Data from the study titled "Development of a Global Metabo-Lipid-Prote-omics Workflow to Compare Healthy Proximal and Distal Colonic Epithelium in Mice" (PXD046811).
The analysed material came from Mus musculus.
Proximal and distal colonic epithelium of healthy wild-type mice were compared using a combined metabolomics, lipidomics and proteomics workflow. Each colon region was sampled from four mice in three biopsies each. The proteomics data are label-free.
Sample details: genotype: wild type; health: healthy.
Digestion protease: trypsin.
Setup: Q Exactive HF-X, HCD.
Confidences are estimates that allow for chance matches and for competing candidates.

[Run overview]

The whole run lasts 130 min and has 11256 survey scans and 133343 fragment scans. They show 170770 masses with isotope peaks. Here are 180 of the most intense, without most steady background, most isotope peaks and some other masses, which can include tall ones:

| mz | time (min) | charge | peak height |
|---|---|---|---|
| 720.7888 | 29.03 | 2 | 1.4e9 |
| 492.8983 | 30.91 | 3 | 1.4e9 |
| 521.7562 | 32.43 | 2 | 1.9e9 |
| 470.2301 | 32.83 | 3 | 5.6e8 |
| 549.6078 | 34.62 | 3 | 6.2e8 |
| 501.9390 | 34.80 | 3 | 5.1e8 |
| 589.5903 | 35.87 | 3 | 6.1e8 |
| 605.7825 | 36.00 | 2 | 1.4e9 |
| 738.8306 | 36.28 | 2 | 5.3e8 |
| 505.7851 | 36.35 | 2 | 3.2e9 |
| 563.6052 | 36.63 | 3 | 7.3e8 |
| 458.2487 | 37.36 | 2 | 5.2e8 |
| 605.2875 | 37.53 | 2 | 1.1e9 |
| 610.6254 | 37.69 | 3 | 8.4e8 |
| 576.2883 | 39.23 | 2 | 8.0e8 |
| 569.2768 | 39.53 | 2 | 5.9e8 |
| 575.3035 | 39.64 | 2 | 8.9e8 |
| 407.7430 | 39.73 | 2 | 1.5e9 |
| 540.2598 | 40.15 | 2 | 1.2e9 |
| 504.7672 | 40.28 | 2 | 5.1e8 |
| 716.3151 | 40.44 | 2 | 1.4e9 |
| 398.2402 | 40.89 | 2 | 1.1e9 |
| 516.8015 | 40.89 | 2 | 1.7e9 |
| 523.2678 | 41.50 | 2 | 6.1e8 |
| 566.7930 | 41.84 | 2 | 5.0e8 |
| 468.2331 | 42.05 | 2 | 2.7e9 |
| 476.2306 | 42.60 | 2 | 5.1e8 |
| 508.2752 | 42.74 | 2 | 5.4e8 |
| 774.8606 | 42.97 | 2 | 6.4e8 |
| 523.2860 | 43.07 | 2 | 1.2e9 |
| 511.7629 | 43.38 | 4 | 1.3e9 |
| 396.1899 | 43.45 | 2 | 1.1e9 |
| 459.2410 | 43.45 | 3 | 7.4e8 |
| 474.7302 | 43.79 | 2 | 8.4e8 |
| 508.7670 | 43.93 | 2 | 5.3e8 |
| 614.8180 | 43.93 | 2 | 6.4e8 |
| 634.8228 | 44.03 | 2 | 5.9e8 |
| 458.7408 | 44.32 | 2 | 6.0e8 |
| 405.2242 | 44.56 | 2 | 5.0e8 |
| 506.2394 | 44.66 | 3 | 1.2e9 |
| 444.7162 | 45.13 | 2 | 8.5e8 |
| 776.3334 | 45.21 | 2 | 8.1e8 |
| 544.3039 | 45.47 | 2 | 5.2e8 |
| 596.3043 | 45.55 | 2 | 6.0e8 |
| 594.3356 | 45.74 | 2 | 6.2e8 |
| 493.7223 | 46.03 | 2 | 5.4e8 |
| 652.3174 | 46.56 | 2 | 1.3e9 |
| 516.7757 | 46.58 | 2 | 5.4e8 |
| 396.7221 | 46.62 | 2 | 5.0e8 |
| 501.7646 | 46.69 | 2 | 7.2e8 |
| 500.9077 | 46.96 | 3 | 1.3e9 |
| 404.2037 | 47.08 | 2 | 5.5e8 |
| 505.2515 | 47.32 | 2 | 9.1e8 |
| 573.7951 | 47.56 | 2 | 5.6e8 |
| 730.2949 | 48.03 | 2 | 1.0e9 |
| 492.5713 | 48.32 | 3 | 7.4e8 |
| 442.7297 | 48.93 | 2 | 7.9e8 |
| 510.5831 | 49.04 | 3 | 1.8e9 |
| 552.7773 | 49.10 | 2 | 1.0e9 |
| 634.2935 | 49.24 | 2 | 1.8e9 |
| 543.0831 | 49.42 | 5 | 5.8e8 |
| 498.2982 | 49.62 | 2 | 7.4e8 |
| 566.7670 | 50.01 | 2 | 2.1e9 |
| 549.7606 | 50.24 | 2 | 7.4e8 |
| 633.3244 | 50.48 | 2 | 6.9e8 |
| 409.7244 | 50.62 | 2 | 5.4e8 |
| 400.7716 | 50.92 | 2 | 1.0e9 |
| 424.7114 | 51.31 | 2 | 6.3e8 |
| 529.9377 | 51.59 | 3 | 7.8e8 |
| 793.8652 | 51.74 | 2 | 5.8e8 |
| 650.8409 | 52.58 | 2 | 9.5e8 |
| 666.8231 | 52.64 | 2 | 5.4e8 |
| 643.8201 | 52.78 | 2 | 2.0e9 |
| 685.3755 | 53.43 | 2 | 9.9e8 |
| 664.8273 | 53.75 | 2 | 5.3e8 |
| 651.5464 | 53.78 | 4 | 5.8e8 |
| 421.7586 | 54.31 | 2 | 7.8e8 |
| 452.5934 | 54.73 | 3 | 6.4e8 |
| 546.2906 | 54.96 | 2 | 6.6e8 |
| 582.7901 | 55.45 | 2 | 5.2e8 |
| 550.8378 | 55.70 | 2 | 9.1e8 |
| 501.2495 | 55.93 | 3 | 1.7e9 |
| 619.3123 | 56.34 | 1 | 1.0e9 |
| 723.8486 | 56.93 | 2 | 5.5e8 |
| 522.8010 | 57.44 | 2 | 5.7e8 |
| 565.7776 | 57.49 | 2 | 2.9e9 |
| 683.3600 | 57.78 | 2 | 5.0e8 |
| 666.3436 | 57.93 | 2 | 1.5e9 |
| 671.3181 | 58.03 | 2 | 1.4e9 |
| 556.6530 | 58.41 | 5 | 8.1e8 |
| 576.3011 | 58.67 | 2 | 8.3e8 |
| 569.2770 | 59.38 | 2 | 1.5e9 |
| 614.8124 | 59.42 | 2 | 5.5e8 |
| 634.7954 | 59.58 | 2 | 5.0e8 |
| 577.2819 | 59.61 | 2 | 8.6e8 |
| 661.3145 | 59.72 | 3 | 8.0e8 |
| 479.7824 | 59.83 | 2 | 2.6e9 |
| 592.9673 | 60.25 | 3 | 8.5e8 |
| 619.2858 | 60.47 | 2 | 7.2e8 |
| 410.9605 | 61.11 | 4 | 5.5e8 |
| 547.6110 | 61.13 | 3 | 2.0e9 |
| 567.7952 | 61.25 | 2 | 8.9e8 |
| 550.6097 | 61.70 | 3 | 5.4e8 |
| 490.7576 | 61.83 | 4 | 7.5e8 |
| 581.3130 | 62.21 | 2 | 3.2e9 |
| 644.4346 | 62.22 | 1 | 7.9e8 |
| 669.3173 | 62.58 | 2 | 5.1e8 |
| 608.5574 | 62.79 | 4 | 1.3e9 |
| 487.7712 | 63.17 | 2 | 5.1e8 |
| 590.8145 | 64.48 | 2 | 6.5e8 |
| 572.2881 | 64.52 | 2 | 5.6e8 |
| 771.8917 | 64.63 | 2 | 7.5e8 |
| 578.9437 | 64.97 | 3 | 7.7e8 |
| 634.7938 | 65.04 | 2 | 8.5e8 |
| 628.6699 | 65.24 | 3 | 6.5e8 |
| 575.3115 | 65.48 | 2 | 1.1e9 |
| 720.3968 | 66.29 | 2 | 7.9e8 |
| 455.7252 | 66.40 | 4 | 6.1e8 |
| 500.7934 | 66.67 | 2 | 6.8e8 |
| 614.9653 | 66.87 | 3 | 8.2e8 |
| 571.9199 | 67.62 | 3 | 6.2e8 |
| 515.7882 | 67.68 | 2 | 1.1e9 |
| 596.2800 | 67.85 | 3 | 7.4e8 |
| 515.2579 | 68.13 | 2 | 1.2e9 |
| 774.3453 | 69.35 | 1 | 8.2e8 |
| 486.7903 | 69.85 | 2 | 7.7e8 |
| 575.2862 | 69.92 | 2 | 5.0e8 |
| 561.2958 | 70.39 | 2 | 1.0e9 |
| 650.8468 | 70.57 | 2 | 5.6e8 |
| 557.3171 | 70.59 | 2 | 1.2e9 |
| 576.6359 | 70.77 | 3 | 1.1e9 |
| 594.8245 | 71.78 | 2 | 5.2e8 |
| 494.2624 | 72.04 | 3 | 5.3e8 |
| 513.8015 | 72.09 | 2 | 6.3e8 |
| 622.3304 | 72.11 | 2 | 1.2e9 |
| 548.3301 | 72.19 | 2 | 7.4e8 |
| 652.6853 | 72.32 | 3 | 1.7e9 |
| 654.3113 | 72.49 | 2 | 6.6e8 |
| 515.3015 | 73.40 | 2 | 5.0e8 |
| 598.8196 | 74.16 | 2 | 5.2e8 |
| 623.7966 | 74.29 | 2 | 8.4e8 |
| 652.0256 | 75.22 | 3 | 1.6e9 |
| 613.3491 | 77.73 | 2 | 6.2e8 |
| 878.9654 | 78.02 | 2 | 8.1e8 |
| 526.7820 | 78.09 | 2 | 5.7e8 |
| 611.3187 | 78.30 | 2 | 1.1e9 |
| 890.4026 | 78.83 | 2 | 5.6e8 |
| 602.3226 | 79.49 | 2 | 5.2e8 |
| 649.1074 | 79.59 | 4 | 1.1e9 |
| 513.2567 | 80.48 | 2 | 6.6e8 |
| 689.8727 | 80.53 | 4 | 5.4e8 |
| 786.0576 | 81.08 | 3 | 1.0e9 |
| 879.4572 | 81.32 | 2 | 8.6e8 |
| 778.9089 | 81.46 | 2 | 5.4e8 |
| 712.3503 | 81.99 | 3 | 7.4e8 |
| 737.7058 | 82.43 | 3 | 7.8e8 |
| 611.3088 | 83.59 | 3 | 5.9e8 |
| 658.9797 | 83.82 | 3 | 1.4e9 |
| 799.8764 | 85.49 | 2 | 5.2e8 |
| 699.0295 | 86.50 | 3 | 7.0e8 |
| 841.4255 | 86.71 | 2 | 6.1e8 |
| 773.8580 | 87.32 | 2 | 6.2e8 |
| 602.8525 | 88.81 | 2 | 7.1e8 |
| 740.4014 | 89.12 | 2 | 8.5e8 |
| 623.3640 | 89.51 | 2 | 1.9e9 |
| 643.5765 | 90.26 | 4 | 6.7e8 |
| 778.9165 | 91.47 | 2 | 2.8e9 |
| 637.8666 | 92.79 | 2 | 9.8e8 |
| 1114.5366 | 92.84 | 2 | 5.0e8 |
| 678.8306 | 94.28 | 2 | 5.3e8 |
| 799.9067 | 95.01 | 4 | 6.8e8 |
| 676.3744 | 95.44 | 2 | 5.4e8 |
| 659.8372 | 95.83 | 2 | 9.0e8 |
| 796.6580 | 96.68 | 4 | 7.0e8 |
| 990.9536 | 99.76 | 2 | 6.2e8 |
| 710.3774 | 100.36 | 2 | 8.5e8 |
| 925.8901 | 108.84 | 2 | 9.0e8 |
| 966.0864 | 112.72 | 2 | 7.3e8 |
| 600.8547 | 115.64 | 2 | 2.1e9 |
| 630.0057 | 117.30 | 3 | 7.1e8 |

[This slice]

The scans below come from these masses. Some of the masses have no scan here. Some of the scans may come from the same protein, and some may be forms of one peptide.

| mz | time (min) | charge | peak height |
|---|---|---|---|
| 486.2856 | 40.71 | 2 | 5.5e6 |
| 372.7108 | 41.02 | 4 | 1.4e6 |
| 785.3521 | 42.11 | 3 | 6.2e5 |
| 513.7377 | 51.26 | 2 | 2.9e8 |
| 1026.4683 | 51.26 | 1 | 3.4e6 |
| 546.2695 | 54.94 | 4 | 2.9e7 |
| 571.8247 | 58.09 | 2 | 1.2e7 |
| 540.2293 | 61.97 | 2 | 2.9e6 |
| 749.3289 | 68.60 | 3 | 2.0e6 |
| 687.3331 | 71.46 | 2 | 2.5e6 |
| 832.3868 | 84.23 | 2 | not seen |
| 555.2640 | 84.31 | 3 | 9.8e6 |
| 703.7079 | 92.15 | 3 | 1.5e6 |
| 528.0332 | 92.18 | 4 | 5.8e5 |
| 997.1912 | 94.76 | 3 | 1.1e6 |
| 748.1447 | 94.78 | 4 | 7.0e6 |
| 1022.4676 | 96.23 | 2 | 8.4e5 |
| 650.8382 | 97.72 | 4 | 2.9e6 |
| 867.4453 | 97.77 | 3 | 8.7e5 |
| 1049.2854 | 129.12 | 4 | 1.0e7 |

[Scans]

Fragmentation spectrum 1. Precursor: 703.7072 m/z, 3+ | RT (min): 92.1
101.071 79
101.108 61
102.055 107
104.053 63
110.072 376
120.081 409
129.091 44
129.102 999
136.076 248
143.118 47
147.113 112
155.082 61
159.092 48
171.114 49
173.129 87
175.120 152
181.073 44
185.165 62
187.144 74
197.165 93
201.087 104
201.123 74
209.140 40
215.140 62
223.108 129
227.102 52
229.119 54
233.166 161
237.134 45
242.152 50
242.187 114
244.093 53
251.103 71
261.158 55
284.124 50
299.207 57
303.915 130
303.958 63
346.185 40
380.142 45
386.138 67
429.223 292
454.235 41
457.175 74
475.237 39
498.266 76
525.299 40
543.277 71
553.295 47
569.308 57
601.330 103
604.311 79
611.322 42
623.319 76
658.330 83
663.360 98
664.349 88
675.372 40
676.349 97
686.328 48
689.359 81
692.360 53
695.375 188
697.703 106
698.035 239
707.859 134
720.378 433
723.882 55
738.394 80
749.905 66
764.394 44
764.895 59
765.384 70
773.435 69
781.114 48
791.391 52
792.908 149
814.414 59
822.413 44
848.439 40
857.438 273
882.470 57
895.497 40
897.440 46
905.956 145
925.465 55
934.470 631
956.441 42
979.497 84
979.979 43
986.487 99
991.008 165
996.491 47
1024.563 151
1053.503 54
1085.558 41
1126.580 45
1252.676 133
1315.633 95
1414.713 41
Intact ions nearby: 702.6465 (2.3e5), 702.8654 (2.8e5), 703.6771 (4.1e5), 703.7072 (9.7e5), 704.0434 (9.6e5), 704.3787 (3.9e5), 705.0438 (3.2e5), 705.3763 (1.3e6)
Best match: KIGPEGLVTEVEHGGFLGNR
Probability: 0.99
Close rivals: none
Protein: Pyruvate kinase PKLR (Pklr, P53657)
Explained peaks: 101.108 is a1, 102.055 is E immonium, 110.072 is H immonium, 120.081 is F immonium, 143.118 is internal IG-CO, 155.082 is internal GP, 171.114 is internal IG, 173.129 is internal VT-CO, 175.120 is y1, 201.123 is internal VT, 227.102 is internal PE, 229.119 is internal EV, 233.166 is internal FL-CO, 242.187 is b2, 261.158 is internal FL, 284.124 is internal GPE, 299.207 is b3, 346.185 is y3, 429.223 is y8++, 525.299 is b5, 543.277 is y10++, 604.311 is y17+++, 623.319 is y18+++, 658.330 is y12++, 663.360 is y6, 695.375 is b13++, 697.703 is parent-H2O+++, 698.035 is parent-NH3+++, 707.859 is y13++, 720.378 is y7, 723.882 is b14++, 764.394 is y14++, 764.895 is y14++ isotope, 792.908 is y15++, 848.439 is y16-H2O++, 857.438 is y8, 882.470 is b17++, 897.440 is y17-NH3++, 905.956 is y17++, 925.465 is y18-H2O++, 934.470 is y18++, 986.487 is y9, 991.008 is y19++, 1024.563 is b10, 1085.558 is y10, 1252.676 is b12, 1315.633 is y12, 1414.713 is y13

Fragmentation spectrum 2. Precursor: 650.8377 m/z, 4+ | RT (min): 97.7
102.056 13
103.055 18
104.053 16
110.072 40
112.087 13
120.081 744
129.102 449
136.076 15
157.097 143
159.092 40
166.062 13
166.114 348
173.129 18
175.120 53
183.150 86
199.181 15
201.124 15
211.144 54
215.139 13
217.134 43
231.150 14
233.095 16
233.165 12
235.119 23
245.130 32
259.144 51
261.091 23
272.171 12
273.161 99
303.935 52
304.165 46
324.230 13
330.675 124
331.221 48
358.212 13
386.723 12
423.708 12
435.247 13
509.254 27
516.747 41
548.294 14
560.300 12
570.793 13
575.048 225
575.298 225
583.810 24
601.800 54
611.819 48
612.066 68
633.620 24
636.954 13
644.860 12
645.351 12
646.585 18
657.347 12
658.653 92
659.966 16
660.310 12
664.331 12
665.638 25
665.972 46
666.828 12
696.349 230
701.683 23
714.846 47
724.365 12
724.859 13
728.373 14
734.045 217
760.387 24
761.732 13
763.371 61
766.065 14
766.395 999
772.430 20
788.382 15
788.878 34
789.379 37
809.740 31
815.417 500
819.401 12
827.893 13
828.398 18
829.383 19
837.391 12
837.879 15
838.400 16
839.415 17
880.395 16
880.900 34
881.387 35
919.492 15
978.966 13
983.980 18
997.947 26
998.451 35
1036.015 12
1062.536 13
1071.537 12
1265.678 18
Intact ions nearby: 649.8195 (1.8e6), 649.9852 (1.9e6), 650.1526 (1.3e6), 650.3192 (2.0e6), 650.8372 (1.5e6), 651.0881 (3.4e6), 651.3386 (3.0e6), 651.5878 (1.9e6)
Best match: GVFPLLYREPPEAVWADDVDRR
Probability: 0.99
Close rivals: none
Protein: Pyruvate kinase PKLR (Pklr, P53657)
Explained peaks: 102.056 is E immonium, 112.087 is R-NH3 immonium, 120.081 is F immonium, 129.102 is a2, 136.076 is Y immonium, 157.097 is b2, 159.092 is W immonium, 166.114 is y2++, 175.120 is y1, 183.150 is internal PL-CO, 211.144 is internal PL, 217.134 is internal FP-CO, 245.130 is internal FP, 273.161 is y4++, 304.165 is b3, 324.230 is internal PLL, 330.675 is y5++, 331.221 is y2, 358.212 is internal FPL, 423.708 is y7++, 509.254 is y13+++, 516.747 is y8++, 575.048 is y19++++, 575.298 is y19++++ isotope, 601.800 is y10++, 611.819 is y20++++, 612.066 is y20++++ isotope, 646.585 is parent-NH3++++, 658.653 is y16+++, 696.349 is y17+++, 714.846 is y12++, 734.045 is y18+++, 763.371 is y13++, 766.395 is y19+++, 815.417 is y20+++, 827.893 is y14++, 828.398 is y7-H2O, 829.383 is y7-NH3, 978.966 is y16-NH3++

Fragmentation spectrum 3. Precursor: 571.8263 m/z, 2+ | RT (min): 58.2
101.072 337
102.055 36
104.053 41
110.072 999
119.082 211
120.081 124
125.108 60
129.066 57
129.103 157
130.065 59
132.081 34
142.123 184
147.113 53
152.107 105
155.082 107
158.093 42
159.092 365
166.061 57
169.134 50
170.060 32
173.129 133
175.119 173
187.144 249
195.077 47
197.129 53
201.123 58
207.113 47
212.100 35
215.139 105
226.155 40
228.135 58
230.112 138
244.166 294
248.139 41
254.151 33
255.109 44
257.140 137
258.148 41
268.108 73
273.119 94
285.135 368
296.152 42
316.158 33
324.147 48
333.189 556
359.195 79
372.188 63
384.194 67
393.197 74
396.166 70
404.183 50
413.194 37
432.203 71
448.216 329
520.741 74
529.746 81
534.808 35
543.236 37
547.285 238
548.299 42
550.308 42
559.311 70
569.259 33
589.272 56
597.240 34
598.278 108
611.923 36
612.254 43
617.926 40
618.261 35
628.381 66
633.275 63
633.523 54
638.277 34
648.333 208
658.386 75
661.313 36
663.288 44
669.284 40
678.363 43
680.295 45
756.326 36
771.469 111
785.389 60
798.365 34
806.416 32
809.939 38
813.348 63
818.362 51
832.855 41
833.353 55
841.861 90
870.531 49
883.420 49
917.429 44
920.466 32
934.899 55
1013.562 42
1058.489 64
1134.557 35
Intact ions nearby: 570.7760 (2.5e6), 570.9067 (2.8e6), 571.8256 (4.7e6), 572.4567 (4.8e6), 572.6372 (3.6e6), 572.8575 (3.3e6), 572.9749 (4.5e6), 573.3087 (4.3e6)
Best match: GSQVLVTVDPK
Probability: 0.90
Close rivals: none
Protein: Pyruvate kinase PKLR (Pklr, P53657)
Explained peaks: 101.072 is Q immonium, 129.103 is y1-H2O, 147.113 is y1, 226.155 is y2-H2O, 244.166 is y2, 255.109 is b3-H2O, 273.119 is b3, 359.195 is y3, 372.188 is b4, 534.808 is y10-NH3++, 559.311 is y5, 658.386 is y6, 771.469 is y7, 870.531 is y8
Likely interfering peptide: PGVTVKDVNQQEFVR (3+, m/z 572.64): 155.082 is b2, 175.119 is y1, 254.151 is b3, 678.363 is y5, 806.416 is y6, 920.466 is y7, 1134.557 is y9

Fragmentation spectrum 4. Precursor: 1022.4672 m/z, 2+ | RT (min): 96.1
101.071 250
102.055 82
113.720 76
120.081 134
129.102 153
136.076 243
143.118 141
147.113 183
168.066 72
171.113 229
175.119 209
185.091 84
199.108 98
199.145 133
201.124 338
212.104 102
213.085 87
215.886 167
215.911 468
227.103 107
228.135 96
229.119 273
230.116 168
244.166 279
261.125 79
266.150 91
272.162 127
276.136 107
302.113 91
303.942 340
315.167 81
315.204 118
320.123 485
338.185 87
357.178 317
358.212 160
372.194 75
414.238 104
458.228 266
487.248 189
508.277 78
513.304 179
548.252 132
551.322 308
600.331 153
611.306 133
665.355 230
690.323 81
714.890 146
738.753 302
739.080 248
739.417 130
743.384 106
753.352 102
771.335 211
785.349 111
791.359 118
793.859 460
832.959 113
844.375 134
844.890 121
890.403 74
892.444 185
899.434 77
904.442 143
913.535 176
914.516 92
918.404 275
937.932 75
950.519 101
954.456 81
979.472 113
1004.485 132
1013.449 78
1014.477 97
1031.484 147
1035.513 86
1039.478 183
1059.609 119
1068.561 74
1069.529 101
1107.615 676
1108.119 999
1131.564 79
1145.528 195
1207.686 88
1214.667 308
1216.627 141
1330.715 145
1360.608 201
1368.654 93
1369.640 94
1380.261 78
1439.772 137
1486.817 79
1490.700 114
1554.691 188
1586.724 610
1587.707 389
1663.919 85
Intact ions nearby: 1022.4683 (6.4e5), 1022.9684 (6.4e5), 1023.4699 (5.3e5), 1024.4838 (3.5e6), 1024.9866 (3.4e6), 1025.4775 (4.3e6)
Best match: DLQTPESQNLFC[Carbamidomethyl]C[Carbamidomethyl]LYR
Probability: 0.99
Close rivals: none
Protein: Protein VAC14 homolog (Vac14, Q80WQ2)
Explained peaks: 101.071 is Q immonium, 102.055 is E immonium, 120.081 is F immonium, 136.076 is Y immonium, 175.119 is y1, 201.124 is a2, 229.119 is b2, 338.185 is y2, 357.178 is b3, 458.228 is b4, 611.306 is y4, 753.352 is b7-H2O, 771.335 is y5, 785.349 is y12-NH3++, 793.859 is y12++, 844.375 is y13++, 918.404 is y6, 1013.449 is b9, 1031.484 is y7, 1145.528 is y8, 1360.608 is y10, 1586.724 is y12

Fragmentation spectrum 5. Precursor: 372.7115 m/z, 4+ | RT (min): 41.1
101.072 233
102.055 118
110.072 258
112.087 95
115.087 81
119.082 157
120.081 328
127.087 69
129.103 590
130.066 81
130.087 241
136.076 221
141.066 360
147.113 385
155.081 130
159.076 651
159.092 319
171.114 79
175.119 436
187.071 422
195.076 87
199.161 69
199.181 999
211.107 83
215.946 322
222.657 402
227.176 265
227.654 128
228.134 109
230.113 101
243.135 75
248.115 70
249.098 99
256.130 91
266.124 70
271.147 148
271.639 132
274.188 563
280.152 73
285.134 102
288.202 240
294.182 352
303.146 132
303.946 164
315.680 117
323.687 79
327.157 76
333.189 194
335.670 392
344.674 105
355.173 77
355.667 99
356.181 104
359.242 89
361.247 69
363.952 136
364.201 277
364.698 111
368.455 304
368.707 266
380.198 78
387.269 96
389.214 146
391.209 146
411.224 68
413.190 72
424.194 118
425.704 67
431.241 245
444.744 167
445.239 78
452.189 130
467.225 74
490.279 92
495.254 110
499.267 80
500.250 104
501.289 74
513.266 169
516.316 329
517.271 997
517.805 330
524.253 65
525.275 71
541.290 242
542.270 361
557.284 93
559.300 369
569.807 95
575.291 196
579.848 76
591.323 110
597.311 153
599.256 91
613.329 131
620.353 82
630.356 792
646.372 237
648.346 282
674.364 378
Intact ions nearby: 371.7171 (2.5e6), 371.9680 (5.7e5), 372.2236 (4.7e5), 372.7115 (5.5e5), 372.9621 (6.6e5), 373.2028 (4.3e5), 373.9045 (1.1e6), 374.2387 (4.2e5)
Best match: not identified

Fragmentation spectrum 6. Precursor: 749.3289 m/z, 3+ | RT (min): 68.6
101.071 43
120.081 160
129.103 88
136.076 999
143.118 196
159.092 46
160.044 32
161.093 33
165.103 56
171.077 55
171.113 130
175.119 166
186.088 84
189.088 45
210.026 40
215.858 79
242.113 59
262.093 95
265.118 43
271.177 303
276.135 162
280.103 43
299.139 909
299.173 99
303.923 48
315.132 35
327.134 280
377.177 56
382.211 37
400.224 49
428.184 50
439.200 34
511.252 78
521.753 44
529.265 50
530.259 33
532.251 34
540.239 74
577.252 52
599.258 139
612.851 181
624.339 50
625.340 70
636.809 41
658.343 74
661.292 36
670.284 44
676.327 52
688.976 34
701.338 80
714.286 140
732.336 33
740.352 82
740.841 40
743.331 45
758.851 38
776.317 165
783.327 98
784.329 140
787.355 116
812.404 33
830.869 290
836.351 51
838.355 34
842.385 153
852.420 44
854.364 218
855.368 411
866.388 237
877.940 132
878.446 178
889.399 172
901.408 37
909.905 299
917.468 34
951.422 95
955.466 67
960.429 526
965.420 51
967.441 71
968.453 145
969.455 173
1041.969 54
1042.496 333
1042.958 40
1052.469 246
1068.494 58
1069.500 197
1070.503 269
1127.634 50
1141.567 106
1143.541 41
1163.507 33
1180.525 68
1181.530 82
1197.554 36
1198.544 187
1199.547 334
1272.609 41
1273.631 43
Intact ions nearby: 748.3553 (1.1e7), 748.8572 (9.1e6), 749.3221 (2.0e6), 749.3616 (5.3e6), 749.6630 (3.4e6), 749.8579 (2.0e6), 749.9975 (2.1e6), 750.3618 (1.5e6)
Best match: YYTSASGDEMVSLKDYC[Carbamidomethyl]TR
Probability: 0.99
Close rivals: none
Protein: Heat shock protein HSP 90-alpha (Hsp90aa1, P07901)
Explained peaks: 136.076 is Y immonium, 161.093 is internal TS-CO, 171.077 is internal TS-H2O, 175.119 is y1, 189.088 is internal TS, 265.118 is internal YT, 299.139 is a2, 327.134 is b2, 428.184 is b3, 521.753 is y8++, 599.258 is y4, 636.809 is y10++, 714.286 is y5, 743.331 is parent-H2O+++, 758.851 is y12++, 787.355 is y13++, 830.869 is y14++, 842.385 is y6, 866.388 is y15++, 909.905 is y16++, 951.422 is y17-H2O++, 955.466 is y7, 960.429 is y17++, 1041.969 is y18++, 1042.496 is y8, 1141.567 is y9, 1272.609 is y10
Likely interfering peptide: AGGIETIANEYSDR (2+, m/z 748.36): 186.088 is b3, 299.173 is b4, 377.177 is y3, 529.265 is b6, 540.239 is y4, 783.327 is y6, 854.364 is y7, 1068.494 is y9

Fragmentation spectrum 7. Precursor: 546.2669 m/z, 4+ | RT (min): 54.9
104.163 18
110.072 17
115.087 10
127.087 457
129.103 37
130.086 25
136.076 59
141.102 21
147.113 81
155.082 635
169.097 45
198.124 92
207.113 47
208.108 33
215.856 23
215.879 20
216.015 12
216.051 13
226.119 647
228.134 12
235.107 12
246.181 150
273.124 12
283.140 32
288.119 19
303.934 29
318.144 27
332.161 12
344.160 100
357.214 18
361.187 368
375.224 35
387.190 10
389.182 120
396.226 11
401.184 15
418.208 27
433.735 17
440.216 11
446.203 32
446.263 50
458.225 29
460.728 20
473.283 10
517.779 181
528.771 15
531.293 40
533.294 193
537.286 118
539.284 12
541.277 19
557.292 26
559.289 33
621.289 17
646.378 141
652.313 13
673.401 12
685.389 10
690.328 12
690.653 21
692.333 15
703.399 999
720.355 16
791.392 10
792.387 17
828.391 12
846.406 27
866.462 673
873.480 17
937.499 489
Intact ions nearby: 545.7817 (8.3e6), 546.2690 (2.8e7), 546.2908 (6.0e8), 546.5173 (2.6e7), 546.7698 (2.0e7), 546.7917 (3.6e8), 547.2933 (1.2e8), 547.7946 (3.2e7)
Best match: LNFSHGSHEYHAESIANIR
Probability: 0.75
Close rivals: none
Protein: Pyruvate kinase PKLR (Pklr, P53657), if the peptide is right
Explained peaks: 110.072 is H immonium, 136.076 is Y immonium, 228.134 is b2, 473.283 is y4, 652.313 is y17+++, 673.401 is y6, 690.328 is y18+++, 720.355 is y12++, 792.387 is y14++, 873.480 is y8
Likely interfering peptide: GPAYGLSAEVK (2+, m/z 546.29): 147.113 is y1, 155.082 is b2, 226.119 is b3, 246.181 is y2, 375.224 is y3, 389.182 is b4, 446.203 is b5, 446.263 is y4, 533.294 is y5, 559.289 is b6, 646.378 is y6, 703.399 is y7, 846.406 is b9, 866.462 is y8, 937.499 is y9

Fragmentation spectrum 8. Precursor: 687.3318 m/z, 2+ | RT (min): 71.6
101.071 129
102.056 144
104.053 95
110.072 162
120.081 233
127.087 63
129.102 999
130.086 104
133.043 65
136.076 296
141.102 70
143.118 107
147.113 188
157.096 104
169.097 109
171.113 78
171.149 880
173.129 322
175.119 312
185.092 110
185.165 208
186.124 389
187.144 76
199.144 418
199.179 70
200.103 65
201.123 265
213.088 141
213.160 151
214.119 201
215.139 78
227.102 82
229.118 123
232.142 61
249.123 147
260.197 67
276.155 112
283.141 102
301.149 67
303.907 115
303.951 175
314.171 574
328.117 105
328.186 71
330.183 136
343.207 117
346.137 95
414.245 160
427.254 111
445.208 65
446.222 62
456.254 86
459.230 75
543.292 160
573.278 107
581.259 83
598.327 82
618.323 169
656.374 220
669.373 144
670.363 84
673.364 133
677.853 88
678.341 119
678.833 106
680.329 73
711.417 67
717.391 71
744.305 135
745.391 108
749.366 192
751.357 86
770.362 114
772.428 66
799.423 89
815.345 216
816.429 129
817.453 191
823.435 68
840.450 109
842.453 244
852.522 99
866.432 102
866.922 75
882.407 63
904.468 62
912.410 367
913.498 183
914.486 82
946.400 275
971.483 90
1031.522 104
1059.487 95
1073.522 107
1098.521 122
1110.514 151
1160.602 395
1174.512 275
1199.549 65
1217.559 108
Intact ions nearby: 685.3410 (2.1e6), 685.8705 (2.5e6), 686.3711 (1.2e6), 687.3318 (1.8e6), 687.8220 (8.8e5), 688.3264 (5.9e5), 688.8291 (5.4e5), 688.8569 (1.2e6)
Best match: GVGSC[Carbamidomethyl]AWLEAPAR
Probability: 0.90
Close rivals: none
Protein: Carbohydrate deacetylase (Ydjc, Q14BV6)
Explained peaks: 102.056 is E immonium, 129.102 is a2, 133.043 is C(cam) immonium, 157.096 is b2, 175.119 is y1, 186.124 is a3, 214.119 is b3, 283.141 is b4-H2O, 301.149 is b4, 314.171 is internal LEA, 343.207 is y3, 414.245 is y4, 543.292 is y5, 656.374 is y6, 678.341 is parent-H2O++, 678.833 is parent-NH3++, 842.453 is y7, 913.498 is y8, 1073.522 is y9, 1110.514 is b11-H2O, 1199.549 is b12, 1217.559 is y11

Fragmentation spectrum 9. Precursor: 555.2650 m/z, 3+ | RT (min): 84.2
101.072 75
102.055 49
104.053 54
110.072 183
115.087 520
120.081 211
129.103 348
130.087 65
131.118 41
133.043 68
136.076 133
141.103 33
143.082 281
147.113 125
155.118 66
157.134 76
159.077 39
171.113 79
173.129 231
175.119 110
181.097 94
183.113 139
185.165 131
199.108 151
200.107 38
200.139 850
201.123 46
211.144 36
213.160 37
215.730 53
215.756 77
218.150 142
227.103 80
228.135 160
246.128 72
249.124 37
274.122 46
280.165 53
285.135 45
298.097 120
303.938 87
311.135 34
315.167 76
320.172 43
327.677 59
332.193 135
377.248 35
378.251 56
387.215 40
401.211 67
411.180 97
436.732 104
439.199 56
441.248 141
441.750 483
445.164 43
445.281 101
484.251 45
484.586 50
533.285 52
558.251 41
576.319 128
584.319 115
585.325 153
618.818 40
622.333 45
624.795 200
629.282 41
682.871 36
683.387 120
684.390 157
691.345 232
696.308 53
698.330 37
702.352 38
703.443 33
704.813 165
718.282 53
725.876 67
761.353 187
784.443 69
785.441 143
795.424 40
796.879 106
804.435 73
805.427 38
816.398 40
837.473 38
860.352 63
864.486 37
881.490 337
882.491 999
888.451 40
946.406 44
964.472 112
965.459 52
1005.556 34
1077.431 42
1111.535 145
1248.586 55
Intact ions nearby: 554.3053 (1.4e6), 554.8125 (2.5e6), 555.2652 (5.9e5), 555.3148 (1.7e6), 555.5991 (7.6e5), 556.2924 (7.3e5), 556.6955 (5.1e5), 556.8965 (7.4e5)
Best match: AALC[Carbamidomethyl]HFC[Carbamidomethyl]IDMLNAK
Probability: 0.99
Close rivals: none
Protein: Alpha-soluble NSF attachment protein (Napa, Q9DB05)
Explained peaks: 104.053 is M immonium, 110.072 is H immonium, 115.087 is a2, 120.081 is F immonium, 129.103 is y1-H2O, 130.087 is y1-NH3, 133.043 is C(cam) immonium, 143.082 is b2, 147.113 is y1, 200.139 is y2-H2O, 201.123 is y2-NH3, 218.150 is y2, 315.167 is y3-NH3, 332.193 is y3, 411.180 is internal LC[Carbamidomethyl]H, 445.164 is internal C[Carbamidomethyl]HF, 445.281 is y4, 558.251 is internal LC[Carbamidomethyl]HF, 576.319 is y5, 624.795 is y10++, 691.345 is y6, 696.308 is y11-NH3++, 704.813 is y11++, 761.353 is y12++, 796.879 is y13++, 804.435 is y7, 860.352 is b7, 964.472 is y8, 1111.535 is y9, 1248.586 is y10

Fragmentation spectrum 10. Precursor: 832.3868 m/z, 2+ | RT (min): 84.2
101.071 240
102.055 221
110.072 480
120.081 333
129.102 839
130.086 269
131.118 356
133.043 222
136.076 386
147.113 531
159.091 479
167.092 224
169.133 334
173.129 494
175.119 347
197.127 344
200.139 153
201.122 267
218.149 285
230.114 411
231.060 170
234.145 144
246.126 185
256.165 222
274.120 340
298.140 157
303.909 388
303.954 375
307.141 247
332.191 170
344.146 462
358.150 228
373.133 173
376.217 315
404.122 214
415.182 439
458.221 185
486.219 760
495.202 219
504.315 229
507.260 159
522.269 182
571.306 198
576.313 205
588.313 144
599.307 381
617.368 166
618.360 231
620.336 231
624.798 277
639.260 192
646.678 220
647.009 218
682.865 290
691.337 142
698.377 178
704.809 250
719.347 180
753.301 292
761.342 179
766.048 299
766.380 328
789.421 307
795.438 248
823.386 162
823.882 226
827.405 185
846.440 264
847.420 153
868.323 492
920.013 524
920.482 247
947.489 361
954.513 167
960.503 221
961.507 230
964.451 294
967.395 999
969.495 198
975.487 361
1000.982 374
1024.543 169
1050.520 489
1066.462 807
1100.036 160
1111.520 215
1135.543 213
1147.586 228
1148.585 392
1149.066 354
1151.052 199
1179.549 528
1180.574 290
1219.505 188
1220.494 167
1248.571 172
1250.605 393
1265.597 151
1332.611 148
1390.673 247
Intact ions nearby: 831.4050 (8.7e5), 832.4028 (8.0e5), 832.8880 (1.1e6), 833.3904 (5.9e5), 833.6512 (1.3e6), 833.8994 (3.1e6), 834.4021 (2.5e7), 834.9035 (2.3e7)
The same neutral mass as scan 9, at another charge and at about the same time. The peaks in common include that scan's y5, y6, y8, y9, y10, y10++, y11++ and y12++.
Best match: AALC[Carbamidomethyl]HFC[Carbamidomethyl]IDMLNAK
Probability: 0.90
Close rivals: none
Protein: Alpha-soluble NSF attachment protein (Napa, Q9DB05)
Explained peaks: 110.072 is H immonium, 120.081 is F immonium, 129.102 is y1-H2O, 130.086 is y1-NH3, 133.043 is C(cam) immonium, 147.113 is y1, 200.139 is y2-H2O, 201.122 is y2-NH3, 218.149 is y2, 256.165 is b3, 332.191 is y3, 576.313 is y5, 624.798 is y10++, 691.337 is y6, 704.809 is y11++, 761.342 is y12++, 823.386 is parent-H2O++, 823.882 is parent-NH3++, 964.451 is y8, 1111.520 is y9, 1219.505 is b10, 1248.571 is y10, 1332.611 is b11

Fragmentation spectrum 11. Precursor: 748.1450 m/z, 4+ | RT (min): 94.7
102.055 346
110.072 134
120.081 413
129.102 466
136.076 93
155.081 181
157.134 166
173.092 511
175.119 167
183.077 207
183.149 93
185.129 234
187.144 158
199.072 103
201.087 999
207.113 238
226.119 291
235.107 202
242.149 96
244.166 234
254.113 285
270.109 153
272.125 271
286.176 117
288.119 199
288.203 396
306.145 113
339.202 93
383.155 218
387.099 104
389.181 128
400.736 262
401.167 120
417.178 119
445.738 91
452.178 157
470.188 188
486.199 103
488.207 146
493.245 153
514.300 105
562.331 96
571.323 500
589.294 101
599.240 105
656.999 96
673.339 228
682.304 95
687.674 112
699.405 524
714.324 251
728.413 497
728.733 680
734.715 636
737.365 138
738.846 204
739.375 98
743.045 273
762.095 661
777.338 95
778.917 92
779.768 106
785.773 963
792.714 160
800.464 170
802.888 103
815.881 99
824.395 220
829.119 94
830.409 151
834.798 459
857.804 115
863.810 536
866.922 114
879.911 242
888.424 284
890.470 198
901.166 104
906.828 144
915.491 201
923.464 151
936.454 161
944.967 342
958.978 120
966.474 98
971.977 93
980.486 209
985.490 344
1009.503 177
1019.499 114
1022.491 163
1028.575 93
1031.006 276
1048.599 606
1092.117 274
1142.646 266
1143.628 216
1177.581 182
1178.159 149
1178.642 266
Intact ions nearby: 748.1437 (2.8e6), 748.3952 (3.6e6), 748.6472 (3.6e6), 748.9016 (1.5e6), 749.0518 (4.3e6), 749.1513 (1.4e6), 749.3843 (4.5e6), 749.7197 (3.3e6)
Best match: EAAESFATSPLSYRPVAIALDTKGPEIR
Probability: 0.99
Close rivals: none
Protein: Pyruvate kinase PKLR (Pklr, P53657)
Explained peaks: 102.055 is a1, 120.081 is F immonium, 136.076 is Y immonium, 155.081 is internal GP, 157.134 is internal AI-CO, 173.092 is a2, 175.119 is y1, 183.077 is b2-H2O, 185.129 is internal AI, 201.087 is b2, 207.113 is internal SF-CO, 235.107 is internal SF, 254.113 is b3-H2O, 270.109 is internal AES-H2O, 272.125 is b3, 288.119 is internal AES, 288.203 is y2, 306.145 is internal SFA, 383.155 is b4-H2O, 400.736 is y7++, 401.167 is b4, 470.188 is b5-H2O, 514.300 is y4, 571.323 is y5, 728.413 is y20+++, 762.095 is y21+++, 785.773 is y22+++, 800.464 is y7, 834.798 is y23+++, 863.810 is y24+++, 906.828 is y25+++, 915.491 is y8, 1028.575 is y9, 1048.599 is y19++, 1092.117 is y20++, 1142.646 is y21++, 1178.159 is y22++

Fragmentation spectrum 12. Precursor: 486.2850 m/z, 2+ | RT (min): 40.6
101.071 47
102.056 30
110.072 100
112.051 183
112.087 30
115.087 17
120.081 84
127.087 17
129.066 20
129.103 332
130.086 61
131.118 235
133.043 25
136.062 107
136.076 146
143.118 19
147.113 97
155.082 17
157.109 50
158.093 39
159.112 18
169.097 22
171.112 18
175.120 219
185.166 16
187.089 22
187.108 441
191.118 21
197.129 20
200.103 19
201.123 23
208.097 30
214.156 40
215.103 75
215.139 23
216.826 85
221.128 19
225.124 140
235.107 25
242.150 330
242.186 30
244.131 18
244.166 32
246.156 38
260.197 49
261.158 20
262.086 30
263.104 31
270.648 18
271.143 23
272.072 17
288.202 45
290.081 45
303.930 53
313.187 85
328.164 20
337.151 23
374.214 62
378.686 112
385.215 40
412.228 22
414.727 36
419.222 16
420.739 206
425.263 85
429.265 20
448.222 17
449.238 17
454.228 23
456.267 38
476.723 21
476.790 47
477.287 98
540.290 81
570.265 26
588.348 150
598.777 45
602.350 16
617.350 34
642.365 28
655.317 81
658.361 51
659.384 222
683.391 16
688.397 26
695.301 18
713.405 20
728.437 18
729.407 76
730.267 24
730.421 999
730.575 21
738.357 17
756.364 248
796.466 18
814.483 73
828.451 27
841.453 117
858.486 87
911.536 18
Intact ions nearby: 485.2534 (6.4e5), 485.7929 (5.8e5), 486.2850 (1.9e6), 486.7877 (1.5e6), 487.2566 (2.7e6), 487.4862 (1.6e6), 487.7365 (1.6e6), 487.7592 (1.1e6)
Best match: IQAATLQAR
Probability: 0.99
Close rivals: none
Protein: Tetratricopeptide repeat protein 39A (Ttc39a, A2ACP1)
Explained peaks: 101.071 is Q immonium, 112.087 is R-NH3 immonium, 157.109 is y1-H2O, 158.093 is y1-NH3, 175.120 is y1, 214.156 is a2, 225.124 is b2-NH3, 242.150 is b2, 244.131 is internal AAT, 246.156 is y2, 313.187 is b3, 374.214 is y3, 420.739 is y8-H2O++, 588.348 is y5, 659.384 is y6, 730.421 is y7, 841.453 is y8-NH3, 858.486 is y8

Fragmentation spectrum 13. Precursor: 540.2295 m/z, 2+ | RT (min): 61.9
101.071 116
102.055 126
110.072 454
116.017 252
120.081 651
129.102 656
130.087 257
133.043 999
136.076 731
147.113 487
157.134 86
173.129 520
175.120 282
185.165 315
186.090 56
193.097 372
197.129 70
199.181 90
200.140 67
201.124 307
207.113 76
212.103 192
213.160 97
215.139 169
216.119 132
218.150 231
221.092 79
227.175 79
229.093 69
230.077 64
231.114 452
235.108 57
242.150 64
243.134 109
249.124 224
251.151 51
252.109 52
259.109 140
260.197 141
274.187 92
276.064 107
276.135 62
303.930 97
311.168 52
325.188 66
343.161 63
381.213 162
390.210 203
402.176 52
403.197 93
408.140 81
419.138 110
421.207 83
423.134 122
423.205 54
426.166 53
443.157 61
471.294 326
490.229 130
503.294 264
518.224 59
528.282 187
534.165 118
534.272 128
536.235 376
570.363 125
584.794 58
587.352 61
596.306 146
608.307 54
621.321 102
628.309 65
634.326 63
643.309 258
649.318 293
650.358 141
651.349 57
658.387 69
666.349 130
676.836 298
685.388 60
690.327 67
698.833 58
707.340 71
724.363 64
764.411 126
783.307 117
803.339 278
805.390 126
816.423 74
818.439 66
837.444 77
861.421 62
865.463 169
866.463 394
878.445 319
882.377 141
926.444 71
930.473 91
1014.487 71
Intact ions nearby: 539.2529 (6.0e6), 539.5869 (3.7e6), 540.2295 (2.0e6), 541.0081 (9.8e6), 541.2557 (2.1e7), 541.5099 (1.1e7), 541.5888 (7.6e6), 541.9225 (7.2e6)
Best match: EFC[Carbamidomethyl]DFYAK
Probability: 0.99
Close rivals: none
Protein: LIM and senescent cell antigen-like-containing domain protein (Lims1, Q9D7B2)
Explained peaks: 102.055 is a1, 120.081 is F immonium, 129.102 is y1-H2O, 130.087 is y1-NH3, 133.043 is C(cam) immonium, 136.076 is Y immonium, 147.113 is y1, 200.140 is y2-H2O, 201.124 is y2-NH3, 218.150 is y2, 249.124 is a2, 259.109 is b2-H2O, 381.213 is y3, 402.176 is y6++, 419.138 is b3-H2O, 423.134 is internal FC[Carbamidomethyl]D, 426.166 is internal DFY, 528.282 is y4, 534.165 is b4-H2O, 643.309 is y5, 803.339 is y6
Likely interfering peptide: KYEDIC[Carbamidomethyl]PSTHNMDVPNIK (4+, m/z 541.01): 260.197 is y2, 421.207 is b3, 471.294 is y4, 536.235 is b4, 570.363 is y5, 649.318 is b5, 685.388 is y6, 930.473 is y8

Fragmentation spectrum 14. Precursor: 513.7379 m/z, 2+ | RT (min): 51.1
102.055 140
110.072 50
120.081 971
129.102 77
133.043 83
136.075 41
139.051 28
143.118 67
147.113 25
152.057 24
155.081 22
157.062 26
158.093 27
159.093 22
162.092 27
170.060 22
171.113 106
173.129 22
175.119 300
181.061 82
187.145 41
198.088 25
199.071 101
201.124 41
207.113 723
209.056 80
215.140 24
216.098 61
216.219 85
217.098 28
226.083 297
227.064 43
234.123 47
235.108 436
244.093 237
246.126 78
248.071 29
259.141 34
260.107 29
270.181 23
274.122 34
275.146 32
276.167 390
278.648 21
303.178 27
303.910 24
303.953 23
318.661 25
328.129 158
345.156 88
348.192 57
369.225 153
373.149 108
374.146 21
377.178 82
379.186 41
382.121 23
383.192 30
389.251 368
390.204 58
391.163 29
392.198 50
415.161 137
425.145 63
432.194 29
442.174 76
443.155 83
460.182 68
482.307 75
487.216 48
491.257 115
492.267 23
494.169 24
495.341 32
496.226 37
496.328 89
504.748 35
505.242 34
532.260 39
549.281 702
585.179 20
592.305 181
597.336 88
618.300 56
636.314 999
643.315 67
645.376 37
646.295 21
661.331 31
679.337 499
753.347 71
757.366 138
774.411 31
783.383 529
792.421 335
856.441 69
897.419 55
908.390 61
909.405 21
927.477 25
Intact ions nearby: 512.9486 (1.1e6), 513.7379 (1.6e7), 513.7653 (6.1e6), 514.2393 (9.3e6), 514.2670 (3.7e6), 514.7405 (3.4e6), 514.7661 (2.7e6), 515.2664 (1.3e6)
Best match: ENFSC[Carbamidomethyl]LTR
Probability: 0.99
Close rivals: none
Protein: Malate dehydrogenase, cytoplasmic (Mdh1, P14152)
Explained peaks: 102.055 is a1, 120.081 is F immonium, 133.043 is C(cam) immonium, 158.093 is y1-NH3, 175.119 is y1, 187.145 is internal LT-CO, 215.140 is internal LT, 216.098 is a2, 226.083 is b2-H2O, 227.064 is b2-NH3, 244.093 is b2, 246.126 is internal C[Carbamidomethyl]L-CO, 248.071 is internal SC[Carbamidomethyl], 259.141 is y2-NH3, 274.122 is internal C[Carbamidomethyl]L, 275.146 is y4++, 276.167 is y2, 318.661 is y5++, 373.149 is b3-H2O, 383.192 is y6-H2O++, 389.251 is y3, 391.163 is b3, 392.198 is y6++, 460.182 is b4-H2O, 532.260 is y4-NH3, 549.281 is y4, 618.300 is y5-H2O, 636.314 is y5, 783.383 is y6, 897.419 is y7
Likely interfering peptide: SFLSTTSAGR (2+, m/z 513.77): 235.108 is b2, 303.178 is y3, 348.192 is b3, 491.257 is y5, 592.305 is y6, 679.337 is y7, 792.421 is y8

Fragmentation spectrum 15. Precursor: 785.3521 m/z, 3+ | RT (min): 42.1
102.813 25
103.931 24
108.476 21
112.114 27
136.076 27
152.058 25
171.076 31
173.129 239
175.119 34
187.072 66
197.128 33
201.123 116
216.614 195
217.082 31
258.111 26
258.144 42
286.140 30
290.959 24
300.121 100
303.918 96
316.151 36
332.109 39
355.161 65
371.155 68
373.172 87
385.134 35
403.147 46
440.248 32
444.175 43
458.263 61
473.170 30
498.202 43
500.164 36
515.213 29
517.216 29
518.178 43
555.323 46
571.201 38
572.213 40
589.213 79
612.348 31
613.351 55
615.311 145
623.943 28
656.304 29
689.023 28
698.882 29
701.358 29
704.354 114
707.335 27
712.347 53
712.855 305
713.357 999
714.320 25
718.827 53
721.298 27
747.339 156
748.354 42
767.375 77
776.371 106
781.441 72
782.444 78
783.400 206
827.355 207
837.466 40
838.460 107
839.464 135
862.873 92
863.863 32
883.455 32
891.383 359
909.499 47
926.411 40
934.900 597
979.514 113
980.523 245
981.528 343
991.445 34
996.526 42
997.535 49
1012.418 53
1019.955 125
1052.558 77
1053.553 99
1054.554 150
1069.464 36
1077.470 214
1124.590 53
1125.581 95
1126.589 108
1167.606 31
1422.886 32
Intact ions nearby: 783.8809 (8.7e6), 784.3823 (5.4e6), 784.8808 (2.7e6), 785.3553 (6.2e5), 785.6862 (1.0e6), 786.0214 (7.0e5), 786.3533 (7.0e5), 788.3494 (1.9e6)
Best match: SLDGLSGAC[Carbamidomethyl]GGGGSSSSGETGAGGGRR
Probability: 0.90
Close rivals: none
Protein: BLOC-1-related complex subunit 6 (Borcs6, Q9D6W8)
Explained peaks: 173.129 is a2, 175.119 is y1, 201.123 is b2, 258.144 is internal GLS, 286.140 is internal LDG, 316.151 is b3, 355.161 is b4-H2O, 373.172 is b4, 718.827 is y17++, 747.339 is y18++, 827.355 is y19++, 862.873 is y20++, 891.383 is y21++, 934.900 is y22++, 991.445 is y23++, 1019.955 is y24++, 1077.470 is y25++

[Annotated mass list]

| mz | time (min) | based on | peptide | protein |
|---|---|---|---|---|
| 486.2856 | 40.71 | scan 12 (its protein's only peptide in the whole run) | IQAATLQAR | Ttc39a (rests on one peptide) |
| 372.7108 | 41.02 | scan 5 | unassigned | - |
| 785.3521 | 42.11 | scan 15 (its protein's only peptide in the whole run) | SLDGLSGAC[Carbamidomethyl]GGGGSSSSGETGAGGGRR | Borcs6 (rests on one peptide) |
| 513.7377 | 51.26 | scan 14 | ENFSC[Carbamidomethyl]LTR | Mdh1 |
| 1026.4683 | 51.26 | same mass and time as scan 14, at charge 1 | ENFSC[Carbamidomethyl]LTR | Mdh1 |
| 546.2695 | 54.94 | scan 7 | LNFSHGSHEYHAESIANIR (uncertain) | Pklr, if the peptide is right |
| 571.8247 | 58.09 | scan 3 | GSQVLVTVDPK | Pklr |
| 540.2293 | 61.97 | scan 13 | EFC[Carbamidomethyl]DFYAK | Lims1 |
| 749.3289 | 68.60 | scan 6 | YYTSASGDEMVSLKDYC[Carbamidomethyl]TR | Hsp90aa1 |
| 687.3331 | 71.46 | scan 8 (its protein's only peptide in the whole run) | GVGSC[Carbamidomethyl]AWLEAPAR | Ydjc (rests on one peptide) |
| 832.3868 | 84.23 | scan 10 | AALC[Carbamidomethyl]HFC[Carbamidomethyl]IDMLNAK | Napa |
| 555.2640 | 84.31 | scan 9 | AALC[Carbamidomethyl]HFC[Carbamidomethyl]IDMLNAK | Napa |
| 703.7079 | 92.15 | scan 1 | KIGPEGLVTEVEHGGFLGNR | Pklr |
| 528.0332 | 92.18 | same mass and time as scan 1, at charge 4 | KIGPEGLVTEVEHGGFLGNR | Pklr |
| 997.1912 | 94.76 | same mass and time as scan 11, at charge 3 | EAAESFATSPLSYRPVAIALDTKGPEIR | Pklr |
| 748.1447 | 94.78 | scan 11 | EAAESFATSPLSYRPVAIALDTKGPEIR | Pklr |
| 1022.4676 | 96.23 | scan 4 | DLQTPESQNLFC[Carbamidomethyl]C[Carbamidomethyl]LYR | Vac14 |
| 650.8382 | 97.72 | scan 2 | GVFPLLYREPPEAVWADDVDRR | Pklr |
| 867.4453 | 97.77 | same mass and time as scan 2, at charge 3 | GVFPLLYREPPEAVWADDVDRR | Pklr |
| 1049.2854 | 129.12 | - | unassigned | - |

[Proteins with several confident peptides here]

- Scans 1, 2, 3 and 11: 4 peptides of Pyruvate kinase PKLR (Pklr, P53657). These scans cover residues 136-163, 180-190, 230-249 and 511-532 of its 574 residues. Scan 7 may belong here too.